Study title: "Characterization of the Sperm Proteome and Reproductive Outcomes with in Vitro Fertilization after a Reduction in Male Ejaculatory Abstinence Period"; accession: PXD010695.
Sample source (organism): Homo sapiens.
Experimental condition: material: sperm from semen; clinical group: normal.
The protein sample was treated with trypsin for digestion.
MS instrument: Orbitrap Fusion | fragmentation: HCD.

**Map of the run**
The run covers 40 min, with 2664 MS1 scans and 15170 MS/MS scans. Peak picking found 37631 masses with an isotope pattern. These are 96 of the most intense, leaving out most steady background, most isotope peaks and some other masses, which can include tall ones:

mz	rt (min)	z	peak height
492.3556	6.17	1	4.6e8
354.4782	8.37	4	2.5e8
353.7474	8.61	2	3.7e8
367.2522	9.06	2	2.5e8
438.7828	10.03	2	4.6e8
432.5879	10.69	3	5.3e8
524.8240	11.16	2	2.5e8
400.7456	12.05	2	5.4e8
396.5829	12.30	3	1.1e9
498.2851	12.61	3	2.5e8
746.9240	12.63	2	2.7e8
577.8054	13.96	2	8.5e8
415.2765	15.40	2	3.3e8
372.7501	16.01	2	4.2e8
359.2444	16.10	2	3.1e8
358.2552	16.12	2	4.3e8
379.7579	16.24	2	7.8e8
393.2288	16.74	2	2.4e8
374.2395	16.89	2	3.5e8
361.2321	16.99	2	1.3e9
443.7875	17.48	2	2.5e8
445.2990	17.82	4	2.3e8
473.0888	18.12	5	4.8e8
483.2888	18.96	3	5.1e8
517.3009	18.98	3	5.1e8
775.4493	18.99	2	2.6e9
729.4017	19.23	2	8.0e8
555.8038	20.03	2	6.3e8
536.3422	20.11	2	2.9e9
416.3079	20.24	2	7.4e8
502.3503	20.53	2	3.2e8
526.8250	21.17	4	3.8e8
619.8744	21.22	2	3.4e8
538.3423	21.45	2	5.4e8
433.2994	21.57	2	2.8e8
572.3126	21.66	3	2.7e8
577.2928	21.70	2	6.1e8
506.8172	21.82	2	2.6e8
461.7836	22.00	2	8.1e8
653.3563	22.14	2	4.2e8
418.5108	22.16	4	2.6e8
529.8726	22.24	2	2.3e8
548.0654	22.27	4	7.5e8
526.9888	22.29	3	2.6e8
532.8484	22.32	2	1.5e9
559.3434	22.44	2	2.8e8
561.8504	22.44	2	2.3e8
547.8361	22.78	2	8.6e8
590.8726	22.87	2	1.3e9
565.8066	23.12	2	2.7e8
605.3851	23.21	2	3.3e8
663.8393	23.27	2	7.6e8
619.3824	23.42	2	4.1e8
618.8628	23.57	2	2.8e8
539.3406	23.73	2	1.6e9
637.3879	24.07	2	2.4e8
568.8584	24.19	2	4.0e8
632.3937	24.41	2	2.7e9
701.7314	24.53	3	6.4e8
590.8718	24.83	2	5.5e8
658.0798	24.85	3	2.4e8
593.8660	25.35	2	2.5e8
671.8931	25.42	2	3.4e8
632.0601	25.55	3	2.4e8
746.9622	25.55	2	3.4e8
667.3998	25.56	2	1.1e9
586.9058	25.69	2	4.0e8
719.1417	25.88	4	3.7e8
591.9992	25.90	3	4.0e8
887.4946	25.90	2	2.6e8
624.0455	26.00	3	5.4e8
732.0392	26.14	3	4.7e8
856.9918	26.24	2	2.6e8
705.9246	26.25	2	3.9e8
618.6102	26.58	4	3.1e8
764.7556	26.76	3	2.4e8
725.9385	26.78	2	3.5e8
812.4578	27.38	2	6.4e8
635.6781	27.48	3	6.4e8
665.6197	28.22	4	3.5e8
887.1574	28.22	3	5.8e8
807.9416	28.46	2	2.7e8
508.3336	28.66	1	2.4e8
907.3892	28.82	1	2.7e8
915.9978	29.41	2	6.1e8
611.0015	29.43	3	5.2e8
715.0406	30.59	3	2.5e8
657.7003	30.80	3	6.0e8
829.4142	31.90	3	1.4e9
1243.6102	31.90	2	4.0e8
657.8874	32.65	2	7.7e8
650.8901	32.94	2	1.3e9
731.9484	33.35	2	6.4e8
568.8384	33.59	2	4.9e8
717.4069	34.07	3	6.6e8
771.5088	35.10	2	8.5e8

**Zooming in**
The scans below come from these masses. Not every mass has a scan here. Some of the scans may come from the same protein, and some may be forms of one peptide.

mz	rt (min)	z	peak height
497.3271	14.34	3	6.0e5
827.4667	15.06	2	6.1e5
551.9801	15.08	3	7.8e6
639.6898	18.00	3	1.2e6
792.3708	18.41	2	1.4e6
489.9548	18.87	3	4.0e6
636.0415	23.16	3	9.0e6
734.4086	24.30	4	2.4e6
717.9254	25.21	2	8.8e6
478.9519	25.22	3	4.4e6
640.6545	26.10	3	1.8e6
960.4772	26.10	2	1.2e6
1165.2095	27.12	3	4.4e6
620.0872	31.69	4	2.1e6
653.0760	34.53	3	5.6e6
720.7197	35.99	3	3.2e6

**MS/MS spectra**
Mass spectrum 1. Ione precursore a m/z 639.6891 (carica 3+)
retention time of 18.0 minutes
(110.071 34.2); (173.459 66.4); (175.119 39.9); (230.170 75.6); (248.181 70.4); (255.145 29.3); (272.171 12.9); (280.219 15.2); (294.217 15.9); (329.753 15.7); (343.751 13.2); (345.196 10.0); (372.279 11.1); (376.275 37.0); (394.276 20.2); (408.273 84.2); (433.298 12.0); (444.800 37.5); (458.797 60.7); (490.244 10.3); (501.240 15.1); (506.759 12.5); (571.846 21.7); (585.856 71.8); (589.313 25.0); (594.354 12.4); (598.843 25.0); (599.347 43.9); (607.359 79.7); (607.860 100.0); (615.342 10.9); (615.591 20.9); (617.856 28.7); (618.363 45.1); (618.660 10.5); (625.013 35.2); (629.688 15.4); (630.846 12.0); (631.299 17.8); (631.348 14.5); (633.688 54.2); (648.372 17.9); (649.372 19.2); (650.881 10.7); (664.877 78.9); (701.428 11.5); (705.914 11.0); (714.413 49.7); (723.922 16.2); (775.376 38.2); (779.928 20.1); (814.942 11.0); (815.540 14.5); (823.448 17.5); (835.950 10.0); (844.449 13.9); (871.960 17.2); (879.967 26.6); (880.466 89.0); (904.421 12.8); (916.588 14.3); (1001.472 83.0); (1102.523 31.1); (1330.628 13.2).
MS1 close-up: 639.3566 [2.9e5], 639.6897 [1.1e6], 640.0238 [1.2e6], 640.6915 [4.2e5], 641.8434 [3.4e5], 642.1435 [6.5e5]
Ranking:
1. (tmt)-K(tmt)VETPEGEVMSPR, 0.99
Peak annotations: 175.12 [y1], 272.17 [y2], 490.24 [y4], 589.31 [y5], 775.38 [y7], 904.42 [y8], 1001.47 [y9], 501.24 [y9^2], 1102.52 [y10], 1330.63 [y12], 294.22 [b1^2], 343.75 [b2^2], 815.54 [b3], 408.27 [b3^2], 916.59 [b4], 458.80 [b4^2], 571.85 [b6^2], 664.88 [b8^2], 714.41 [b9^2], 779.93 [b10^2], 823.45 [b11^2], 255.15 [y2-NH3], 814.94 [b11-NH3^2], 633.69 [precursor-H2O^3], 230.17 [intact tag]

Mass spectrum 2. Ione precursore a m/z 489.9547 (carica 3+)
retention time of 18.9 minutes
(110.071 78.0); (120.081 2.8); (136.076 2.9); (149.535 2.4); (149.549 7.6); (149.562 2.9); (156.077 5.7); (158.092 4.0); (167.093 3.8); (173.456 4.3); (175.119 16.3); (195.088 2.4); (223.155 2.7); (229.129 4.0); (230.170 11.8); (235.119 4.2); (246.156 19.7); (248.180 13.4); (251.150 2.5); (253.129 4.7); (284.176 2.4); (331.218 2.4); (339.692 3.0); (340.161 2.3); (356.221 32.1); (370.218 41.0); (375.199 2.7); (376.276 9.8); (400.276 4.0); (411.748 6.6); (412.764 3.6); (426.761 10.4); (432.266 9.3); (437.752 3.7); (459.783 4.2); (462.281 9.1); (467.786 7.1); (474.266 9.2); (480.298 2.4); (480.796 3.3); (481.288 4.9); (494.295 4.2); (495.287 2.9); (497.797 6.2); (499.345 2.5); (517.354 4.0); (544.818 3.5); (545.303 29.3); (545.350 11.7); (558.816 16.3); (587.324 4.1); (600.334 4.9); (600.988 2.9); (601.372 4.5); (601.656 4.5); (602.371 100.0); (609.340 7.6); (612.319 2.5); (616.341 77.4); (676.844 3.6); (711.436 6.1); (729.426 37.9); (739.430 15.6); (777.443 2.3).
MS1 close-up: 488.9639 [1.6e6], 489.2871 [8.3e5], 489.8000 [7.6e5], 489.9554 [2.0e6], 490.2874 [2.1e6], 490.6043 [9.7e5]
Ranking:
1. (tmt)-TTLGHLAAVEAR, 0.99
Peak annotations: 175.12 [y1], 246.16 [y2], 375.20 [y3], 474.27 [y4], 545.30 [y5], 616.34 [y6], 729.43 [y7], 331.22 [b1], 432.27 [b2], 545.35 [b3], 602.37 [b4], 739.43 [b5], 370.22 [b5^2], 426.76 [b6^2], 462.28 [b7^2], 497.80 [b8^2], 158.09 [y1-NH3], 229.13 [y2-NH3], 517.35 [a3], 711.44 [a5], 167.09 [internal GH-CO], 195.09 [internal GH], 223.16 [internal HL-CO], 251.15 [internal HL], 110.07 [immonium H], 230.17 [intact tag]

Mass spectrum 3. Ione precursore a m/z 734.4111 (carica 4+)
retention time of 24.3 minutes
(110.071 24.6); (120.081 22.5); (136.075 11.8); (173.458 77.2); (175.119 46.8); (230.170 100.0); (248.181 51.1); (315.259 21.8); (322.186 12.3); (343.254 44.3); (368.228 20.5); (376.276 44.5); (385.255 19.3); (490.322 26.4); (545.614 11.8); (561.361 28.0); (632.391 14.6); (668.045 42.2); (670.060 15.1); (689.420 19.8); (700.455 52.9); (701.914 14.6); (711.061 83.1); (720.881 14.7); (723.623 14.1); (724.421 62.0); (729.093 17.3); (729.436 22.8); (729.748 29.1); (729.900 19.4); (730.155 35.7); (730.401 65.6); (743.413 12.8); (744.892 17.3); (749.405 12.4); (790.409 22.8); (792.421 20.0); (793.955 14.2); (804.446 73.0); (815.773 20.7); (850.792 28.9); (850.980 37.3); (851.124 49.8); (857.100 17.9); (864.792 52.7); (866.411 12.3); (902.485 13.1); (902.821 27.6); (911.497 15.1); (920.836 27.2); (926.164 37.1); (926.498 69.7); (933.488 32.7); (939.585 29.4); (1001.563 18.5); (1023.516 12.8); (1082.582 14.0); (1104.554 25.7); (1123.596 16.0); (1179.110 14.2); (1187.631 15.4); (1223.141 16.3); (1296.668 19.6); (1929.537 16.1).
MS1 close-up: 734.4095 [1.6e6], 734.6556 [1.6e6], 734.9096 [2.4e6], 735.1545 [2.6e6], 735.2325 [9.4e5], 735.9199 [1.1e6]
Ranking:
1. (tmt)-IFAQDENGINRPVC(cam)SYVK(tmt)PLR, 0.90
Peak annotations: 175.12 [y1], 385.26 [y3], 248.18 [y4^3], 724.42 [y10^2], 1001.56 [y15^2], 668.05 [y15^3], 711.06 [y16^3], 1123.60 [y17^2], 749.41 [y17^3], 1187.63 [y18^2], 1223.14 [y19^2], 815.77 [y19^3], 1296.67 [y20^2], 864.79 [y20^3], 343.25 [b1], 490.32 [b2], 561.36 [b3], 689.42 [b4], 804.45 [b5], 933.49 [b6], 1104.55 [b8], 850.79 [b18^3], 920.84 [b20^3], 368.23 [y3-NH3], 793.96 [y11-NH3^2], 850.98 [y12-NH3^2], 1179.11 [y18-NH3^2], 315.26 [a1], 729.90 [precursor-H2O^4], 730.16 [precursor-NH3^4], 120.08 [immonium F], 136.08 [immonium Y], 230.17 [intact tag], 730.40 [precursor-NH3^4 13C], 851.12 [b18^3 13C]

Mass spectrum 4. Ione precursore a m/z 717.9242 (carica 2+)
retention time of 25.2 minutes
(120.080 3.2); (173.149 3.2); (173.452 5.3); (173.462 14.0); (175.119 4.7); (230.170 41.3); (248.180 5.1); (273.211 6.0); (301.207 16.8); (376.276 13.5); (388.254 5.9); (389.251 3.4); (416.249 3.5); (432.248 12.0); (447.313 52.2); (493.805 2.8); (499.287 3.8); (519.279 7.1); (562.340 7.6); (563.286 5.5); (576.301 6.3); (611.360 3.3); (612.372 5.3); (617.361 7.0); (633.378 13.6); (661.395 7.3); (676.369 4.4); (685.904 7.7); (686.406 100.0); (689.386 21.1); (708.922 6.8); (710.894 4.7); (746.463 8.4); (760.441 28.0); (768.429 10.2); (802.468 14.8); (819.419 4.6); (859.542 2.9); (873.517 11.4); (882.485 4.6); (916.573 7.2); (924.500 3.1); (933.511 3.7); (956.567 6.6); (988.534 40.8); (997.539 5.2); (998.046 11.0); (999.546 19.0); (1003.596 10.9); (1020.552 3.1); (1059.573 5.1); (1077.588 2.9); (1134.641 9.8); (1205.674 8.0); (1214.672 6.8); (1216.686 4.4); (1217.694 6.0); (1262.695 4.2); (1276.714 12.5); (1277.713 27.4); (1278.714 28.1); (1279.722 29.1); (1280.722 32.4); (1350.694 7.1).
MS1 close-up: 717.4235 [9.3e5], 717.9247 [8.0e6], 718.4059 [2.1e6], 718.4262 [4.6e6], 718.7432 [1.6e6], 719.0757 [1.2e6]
Ranking:
1. (tmt)-AMSGLIADAK(tmt), 0.99
Peak annotations: 376.28 [y1], 447.31 [y2], 562.34 [y3], 633.38 [y4], 746.46 [y5], 859.54 [y6], 916.57 [y7], 1003.60 [y8], 1134.64 [y9], 301.21 [b1], 432.25 [b2], 519.28 [b3], 576.30 [b4], 689.39 [b5], 802.47 [b6], 988.53 [b8], 1059.57 [b9], 273.21 [a1], 661.40 [a5], 708.92 [precursor-H2O^2], 230.17 [intact tag]

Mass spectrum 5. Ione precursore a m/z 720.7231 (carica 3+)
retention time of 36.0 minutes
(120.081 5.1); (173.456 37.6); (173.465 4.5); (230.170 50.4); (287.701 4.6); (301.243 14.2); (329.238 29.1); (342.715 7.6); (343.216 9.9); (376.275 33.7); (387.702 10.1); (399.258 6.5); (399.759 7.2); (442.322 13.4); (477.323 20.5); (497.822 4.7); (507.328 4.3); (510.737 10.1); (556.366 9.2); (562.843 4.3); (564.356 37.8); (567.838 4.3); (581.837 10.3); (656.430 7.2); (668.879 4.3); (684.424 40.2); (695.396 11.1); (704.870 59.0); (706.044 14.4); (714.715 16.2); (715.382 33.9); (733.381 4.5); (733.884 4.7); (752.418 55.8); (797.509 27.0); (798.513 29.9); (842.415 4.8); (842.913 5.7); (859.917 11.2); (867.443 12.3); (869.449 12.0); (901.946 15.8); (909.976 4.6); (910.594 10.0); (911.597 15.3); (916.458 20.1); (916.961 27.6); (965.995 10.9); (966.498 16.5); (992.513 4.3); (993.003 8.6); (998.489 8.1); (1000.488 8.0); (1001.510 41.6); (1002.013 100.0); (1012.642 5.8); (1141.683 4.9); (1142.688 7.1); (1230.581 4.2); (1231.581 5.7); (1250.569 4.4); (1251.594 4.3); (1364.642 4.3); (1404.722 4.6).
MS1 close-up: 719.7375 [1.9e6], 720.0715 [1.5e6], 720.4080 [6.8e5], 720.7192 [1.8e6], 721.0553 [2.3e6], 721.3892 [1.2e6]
Ranking:
1. (tmt)-VINQILTEMDGMSTK(tmt) with a sodium ion in place of a proton (+21.982 Da); the site is not settled, 0.90
Peak annotations: 376.28 [y1], 477.32 [y2], 564.36 [y3], 695.40 [y4], 752.42 [y5], 867.44 [y6], 998.49 [y7], 1250.57 [y9], 859.92 [y13^2], 916.46 [y14^2], 329.24 [b1], 442.32 [b2], 556.37 [b3], 684.42 [b4], 797.51 [b5], 910.59 [b6], 301.24 [a1], 656.43 [a4], 714.72 [precursor-H2O^3], 230.17 [intact tag], 916.96 [y14^2 13C]

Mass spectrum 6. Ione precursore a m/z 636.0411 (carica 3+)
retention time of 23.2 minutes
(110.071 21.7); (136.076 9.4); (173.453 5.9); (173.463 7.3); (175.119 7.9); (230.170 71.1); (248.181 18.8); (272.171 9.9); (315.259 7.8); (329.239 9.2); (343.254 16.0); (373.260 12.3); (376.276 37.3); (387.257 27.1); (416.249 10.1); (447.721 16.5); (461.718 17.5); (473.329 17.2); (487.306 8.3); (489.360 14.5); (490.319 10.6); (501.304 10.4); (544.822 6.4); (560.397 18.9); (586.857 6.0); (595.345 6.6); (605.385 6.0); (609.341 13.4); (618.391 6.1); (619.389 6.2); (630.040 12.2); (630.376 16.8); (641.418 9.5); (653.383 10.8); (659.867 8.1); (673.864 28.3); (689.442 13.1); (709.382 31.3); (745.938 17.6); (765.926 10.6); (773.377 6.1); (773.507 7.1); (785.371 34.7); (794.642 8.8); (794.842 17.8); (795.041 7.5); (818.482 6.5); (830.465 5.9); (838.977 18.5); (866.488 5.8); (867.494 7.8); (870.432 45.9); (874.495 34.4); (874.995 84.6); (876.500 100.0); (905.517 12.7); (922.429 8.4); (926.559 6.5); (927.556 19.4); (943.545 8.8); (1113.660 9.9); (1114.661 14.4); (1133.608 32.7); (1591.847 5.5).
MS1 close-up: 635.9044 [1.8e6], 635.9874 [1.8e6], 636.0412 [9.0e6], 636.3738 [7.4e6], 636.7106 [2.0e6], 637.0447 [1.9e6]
Ranking:
1. (tmt)-WK(tmt)PMSEEAIK(tmt), 0.99
Peak annotations: 376.28 [y1], 489.36 [y2], 560.40 [y3], 689.44 [y4], 818.48 [y5], 905.52 [y6], 1133.61 [y8], 745.94 [y9^2], 416.25 [b1], 773.51 [b2], 387.26 [b2^2], 501.30 [b4^2], 544.82 [b5^2], 609.34 [b6^2], 673.86 [b7^2], 709.38 [b8^2], 765.93 [b9^2], 630.04 [precursor-H2O^3], 230.17 [intact tag], 630.38 [precursor-H2O^3 13C]

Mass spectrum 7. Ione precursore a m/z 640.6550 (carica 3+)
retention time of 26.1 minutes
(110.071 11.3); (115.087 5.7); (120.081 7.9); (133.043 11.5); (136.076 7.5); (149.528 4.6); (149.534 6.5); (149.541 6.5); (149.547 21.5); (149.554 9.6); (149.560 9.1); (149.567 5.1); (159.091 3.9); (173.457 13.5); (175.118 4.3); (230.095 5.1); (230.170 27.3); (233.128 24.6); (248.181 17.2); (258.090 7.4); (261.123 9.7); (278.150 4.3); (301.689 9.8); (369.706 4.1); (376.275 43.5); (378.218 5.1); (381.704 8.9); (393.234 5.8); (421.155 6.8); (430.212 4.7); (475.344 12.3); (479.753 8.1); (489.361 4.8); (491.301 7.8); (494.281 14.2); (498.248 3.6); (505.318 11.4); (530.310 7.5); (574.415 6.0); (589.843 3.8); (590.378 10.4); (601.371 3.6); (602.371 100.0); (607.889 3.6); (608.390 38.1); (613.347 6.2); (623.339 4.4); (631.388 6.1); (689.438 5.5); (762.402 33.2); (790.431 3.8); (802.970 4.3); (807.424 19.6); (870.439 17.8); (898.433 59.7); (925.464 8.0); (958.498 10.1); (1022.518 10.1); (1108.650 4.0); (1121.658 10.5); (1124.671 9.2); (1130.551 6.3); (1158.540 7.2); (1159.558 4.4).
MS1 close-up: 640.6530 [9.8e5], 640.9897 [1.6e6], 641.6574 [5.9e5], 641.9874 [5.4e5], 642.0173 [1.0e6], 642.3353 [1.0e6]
Ranking:
1. (tmt)-YTFPC(cam)PYC(cam)PEK(tmt), 0.99
Peak annotations: 376.28 [y1], 505.32 [y2], 602.37 [y3], 301.69 [y3^2], 762.40 [y4], 381.70 [y4^2], 925.46 [y5], 1022.52 [y6], 393.23 [b1], 494.28 [b2], 898.43 [b5], 1158.54 [b7], 623.34 [b3-H2O], 870.44 [a5], 1130.55 [a7], 230.10 [internal PC(cam)-CO], 233.13 [internal PY-CO], 258.09 [internal PC(cam)], 261.12 [internal PY], 421.16 [internal C(cam)PY], 120.08 [immonium F], 133.04 [immonium C(cam)], 136.08 [immonium Y], 230.17 [intact tag]

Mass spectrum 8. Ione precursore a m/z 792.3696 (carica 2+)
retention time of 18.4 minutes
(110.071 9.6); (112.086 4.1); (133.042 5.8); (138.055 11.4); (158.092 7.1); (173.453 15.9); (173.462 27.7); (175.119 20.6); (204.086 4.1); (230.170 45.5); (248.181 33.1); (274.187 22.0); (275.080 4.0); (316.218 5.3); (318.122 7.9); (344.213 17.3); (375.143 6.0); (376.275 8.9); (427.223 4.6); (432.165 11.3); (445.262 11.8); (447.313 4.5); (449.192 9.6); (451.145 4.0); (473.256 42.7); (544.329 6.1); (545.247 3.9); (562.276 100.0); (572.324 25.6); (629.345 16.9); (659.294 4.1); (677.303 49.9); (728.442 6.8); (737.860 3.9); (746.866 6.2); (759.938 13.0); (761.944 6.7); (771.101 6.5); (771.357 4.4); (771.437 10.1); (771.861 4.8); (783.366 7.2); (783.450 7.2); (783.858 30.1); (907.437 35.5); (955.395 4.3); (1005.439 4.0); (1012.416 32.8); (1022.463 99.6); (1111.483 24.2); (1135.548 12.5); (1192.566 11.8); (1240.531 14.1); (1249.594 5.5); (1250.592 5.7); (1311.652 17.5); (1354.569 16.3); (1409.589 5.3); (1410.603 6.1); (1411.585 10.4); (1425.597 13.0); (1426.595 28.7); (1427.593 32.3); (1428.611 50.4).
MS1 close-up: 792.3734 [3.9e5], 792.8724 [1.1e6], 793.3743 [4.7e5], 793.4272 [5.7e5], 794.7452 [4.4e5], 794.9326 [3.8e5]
Ranking:
1. (tmt)-NEVGYDDIGGC(cam)R, 0.99
Peak annotations: 175.12 [y1], 449.19 [y4], 562.28 [y5], 677.30 [y6], 955.40 [y8], 1012.42 [y9], 1111.48 [y10], 1240.53 [y11], 344.21 [b1], 473.26 [b2], 572.32 [b3], 629.35 [b4], 907.44 [b6], 1022.46 [b7], 1135.55 [b8], 1192.57 [b9], 1249.59 [b10], 158.09 [y1-NH3], 318.12 [y2-NH3], 375.14 [y3-NH3], 432.17 [y4-NH3], 545.25 [y5-NH3], 659.29 [y6-H2O], 1005.44 [b7-NH3], 316.22 [a1], 445.26 [a2], 544.33 [a3], 783.37 [precursor-H2O^2], 783.86 [precursor-NH3^2], 275.08 [internal GGC(cam)], 451.15 [internal GYDD], 112.09 [immonium R-NH3], 133.04 [immonium C(cam)], 230.17 [intact tag], 1250.59 [b10 13C]

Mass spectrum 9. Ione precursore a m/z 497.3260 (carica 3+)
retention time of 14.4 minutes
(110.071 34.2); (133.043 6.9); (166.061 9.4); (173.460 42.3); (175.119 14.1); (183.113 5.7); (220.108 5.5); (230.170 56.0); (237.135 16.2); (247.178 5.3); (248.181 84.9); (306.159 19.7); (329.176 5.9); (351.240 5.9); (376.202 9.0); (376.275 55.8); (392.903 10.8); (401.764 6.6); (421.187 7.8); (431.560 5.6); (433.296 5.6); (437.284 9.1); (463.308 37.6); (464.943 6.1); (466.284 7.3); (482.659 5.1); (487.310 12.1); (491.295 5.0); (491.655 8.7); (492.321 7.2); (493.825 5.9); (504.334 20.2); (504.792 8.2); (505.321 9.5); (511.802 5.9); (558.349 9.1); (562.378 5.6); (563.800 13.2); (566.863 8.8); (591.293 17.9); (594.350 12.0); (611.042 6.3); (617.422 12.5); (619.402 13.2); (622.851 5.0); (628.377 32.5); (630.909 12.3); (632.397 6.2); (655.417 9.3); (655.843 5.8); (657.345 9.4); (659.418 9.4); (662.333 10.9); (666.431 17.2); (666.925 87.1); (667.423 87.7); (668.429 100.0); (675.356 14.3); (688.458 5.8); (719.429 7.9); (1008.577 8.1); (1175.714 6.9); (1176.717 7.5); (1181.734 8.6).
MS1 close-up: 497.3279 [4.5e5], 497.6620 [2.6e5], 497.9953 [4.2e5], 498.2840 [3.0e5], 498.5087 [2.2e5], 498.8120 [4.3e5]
Ranking:
1. (tmt)-NK(tmt)TALQK(tmt), 0.90
Peak annotations: 376.28 [y1], 504.33 [y2], 617.42 [y3], 688.46 [y4], 351.24 [b2^2], 401.76 [b3^2], 437.28 [b4^2], 493.83 [b5^2], 487.31 [y2-NH3], 491.66 [precursor-NH3^3], 230.17 [intact tag]

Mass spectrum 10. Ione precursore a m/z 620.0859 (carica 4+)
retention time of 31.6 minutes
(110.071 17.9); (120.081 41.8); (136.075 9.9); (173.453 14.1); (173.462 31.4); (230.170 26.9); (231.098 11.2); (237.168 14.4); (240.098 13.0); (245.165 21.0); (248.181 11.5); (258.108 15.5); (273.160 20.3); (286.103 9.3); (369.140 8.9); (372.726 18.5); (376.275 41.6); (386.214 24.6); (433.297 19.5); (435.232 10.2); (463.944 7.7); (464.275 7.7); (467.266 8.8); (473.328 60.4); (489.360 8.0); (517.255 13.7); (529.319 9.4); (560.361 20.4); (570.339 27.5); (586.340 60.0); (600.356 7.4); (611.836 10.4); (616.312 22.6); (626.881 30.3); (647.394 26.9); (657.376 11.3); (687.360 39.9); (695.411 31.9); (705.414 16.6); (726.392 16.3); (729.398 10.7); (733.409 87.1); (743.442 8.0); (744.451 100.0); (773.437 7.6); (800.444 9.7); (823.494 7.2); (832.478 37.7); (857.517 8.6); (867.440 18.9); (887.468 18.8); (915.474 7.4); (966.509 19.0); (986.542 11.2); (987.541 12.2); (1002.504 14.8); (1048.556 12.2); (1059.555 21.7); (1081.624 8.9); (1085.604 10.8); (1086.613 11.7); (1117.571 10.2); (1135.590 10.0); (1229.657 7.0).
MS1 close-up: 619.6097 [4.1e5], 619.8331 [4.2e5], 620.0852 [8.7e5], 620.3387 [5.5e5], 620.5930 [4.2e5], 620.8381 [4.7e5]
Ranking:
1. (tmt)-ELNFVTDSVEQELPSSPK(tmt), 0.99
Peak annotations: 376.28 [y1], 473.33 [y2], 237.17 [y2^2], 560.36 [y3], 647.39 [y4], 744.45 [y5], 372.73 [y5^2], 586.34 [b3], 733.41 [b4], 832.48 [b5], 1048.56 [b7], 1135.59 [b8], 1117.57 [b8-H2O], 705.41 [a4], 240.10 [internal EQ-H2O], 258.11 [internal EQ], 120.08 [immonium F], 230.17 [intact tag]

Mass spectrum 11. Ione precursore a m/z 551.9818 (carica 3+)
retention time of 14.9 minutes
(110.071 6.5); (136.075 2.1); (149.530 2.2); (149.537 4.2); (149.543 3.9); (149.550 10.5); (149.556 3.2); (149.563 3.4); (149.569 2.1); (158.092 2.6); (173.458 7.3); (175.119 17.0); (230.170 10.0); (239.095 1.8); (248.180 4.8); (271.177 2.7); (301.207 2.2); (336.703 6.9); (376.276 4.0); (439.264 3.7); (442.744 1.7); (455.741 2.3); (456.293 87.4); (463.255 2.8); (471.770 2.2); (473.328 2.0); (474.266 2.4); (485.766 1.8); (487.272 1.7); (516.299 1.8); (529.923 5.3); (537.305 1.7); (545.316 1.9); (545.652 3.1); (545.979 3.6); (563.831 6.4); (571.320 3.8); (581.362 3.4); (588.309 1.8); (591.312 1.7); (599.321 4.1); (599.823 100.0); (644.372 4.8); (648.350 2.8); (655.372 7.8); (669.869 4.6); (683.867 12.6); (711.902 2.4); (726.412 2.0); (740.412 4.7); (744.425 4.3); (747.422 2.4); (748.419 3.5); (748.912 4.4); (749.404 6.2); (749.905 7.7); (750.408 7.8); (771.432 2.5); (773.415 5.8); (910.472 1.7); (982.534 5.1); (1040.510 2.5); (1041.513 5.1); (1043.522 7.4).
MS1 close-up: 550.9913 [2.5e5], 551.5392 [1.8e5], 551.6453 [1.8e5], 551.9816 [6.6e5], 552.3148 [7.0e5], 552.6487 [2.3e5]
Ranking:
1. (tmt)-ATNRPNSIDPALR, 0.99
Peak annotations: 175.12 [y1], 456.29 [y4], 571.32 [y5], 771.43 [y7], 982.53 [y9], 301.21 [b1], 516.30 [b3], 336.70 [b4^2], 485.77 [b7^2], 599.82 [b9^2], 648.35 [b10^2], 683.87 [b11^2], 740.41 [b12^2], 158.09 [y1-NH3], 271.18 [y2-NH3], 439.26 [y4-NH3], 655.37 [b4-NH3], 591.31 [b9-NH3^2], 545.98 [precursor-H2O^3], 230.17 [intact tag]

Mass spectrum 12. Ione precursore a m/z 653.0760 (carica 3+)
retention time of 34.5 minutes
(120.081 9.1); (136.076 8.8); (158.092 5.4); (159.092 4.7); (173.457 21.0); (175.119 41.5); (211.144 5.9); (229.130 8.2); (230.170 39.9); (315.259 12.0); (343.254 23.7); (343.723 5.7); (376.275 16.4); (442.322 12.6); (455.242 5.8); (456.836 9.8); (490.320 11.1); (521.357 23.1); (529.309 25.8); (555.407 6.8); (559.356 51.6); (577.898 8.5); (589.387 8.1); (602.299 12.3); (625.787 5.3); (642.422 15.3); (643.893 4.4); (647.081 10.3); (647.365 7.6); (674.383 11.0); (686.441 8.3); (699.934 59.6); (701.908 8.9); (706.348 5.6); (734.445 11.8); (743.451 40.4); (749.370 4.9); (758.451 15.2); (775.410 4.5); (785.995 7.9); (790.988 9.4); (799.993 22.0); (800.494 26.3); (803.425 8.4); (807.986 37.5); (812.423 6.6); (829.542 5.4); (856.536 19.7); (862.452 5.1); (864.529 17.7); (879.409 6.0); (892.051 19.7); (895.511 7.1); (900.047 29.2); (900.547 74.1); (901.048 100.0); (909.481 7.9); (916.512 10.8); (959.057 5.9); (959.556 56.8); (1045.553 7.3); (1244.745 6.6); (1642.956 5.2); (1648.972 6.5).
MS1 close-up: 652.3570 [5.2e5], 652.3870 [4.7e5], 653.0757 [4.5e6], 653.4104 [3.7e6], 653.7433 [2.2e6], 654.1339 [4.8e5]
Ranking:
1. (tmt)-IVLK(tmt)ELEDSLLAR, 0.99
Peak annotations: 175.12 [y1], 559.36 [y5], 674.38 [y6], 803.43 [y7], 916.51 [y8], 1045.55 [y9], 701.91 [y10^2], 758.45 [y11^2], 807.99 [y12^2], 343.25 [b1], 442.32 [b2], 555.41 [b3], 456.84 [b4^2], 521.36 [b5^2], 577.90 [b6^2], 642.42 [b7^2], 699.93 [b8^2], 743.45 [b9^2], 799.99 [b10^2], 856.54 [b11^2], 892.05 [b12^2], 158.09 [y1-NH3], 229.13 [y2-NH3], 734.45 [b9-H2O^2], 790.99 [b10-H2O^2], 315.26 [a1], 230.17 [intact tag], 800.49 [b10^2 13C]

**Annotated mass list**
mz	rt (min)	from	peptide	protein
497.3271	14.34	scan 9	(tmt)-NK(tmt)TALQK(tmt)	DNAH17
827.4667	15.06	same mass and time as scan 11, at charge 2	(tmt)-ATNRPNSIDPALR	VCP
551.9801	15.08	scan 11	(tmt)-ATNRPNSIDPALR	VCP
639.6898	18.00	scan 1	(tmt)-K(tmt)VETPEGEVMSPR	CCDC180
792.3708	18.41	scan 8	(tmt)-NEVGYDDIGGC(cam)R	VCP
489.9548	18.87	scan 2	(tmt)-TTLGHLAAVEAR	CCDC180
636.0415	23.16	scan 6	(tmt)-WK(tmt)PMSEEAIK(tmt)	CEP76
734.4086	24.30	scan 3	(tmt)-IFAQDENGINRPVC(cam)SYVK(tmt)PLR	CEP76
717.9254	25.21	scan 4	(tmt)-AMSGLIADAK(tmt)	PSMA5
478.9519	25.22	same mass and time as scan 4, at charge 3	(tmt)-AMSGLIADAK(tmt)	PSMA5
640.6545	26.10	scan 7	(tmt)-YTFPC(cam)PYC(cam)PEK(tmt)	RNF114
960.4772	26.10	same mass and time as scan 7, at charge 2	(tmt)-YTFPC(cam)PYC(cam)PEK(tmt)	RNF114
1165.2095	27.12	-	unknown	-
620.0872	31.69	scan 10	(tmt)-ELNFVTDSVEQELPSSPK(tmt)	CEP76
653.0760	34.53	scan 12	(tmt)-IVLK(tmt)ELEDSLLAR	DNAH17
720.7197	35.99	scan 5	(tmt)-VINQILTEMDGMSTK(tmt) with a sodium ion in place of a proton (+21.982 Da); the site is not settled	VCP

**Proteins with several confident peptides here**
- Scans 1 and 2: 2 peptides of Coiled-coil domain-containing protein 180 (CCDC180, Q9P1Z9). These scans cover residues 98-110 and 1642-1653 of its 1701 residues.
- Scans 3, 6 and 10: 3 peptides of Centrosomal protein of 76 kDa (CEP76, Q8TAP6). These scans cover residues 68-85, 308-328 and 488-497 of its 659 residues.
- Scans 5, 8 and 11: 3 peptides of Transitional endoplasmic reticulum ATPase (VCP, P55072). These scans cover residues 199-210, 346-358 and 600-614 of its 806 residues.
- Scans 9 and 12: 2 peptides of Dynein axonemal heavy chain 17 (DNAH17, Q9UFH2). These scans cover residues 3590-3602 and 3820-3826 of its 4462 residues.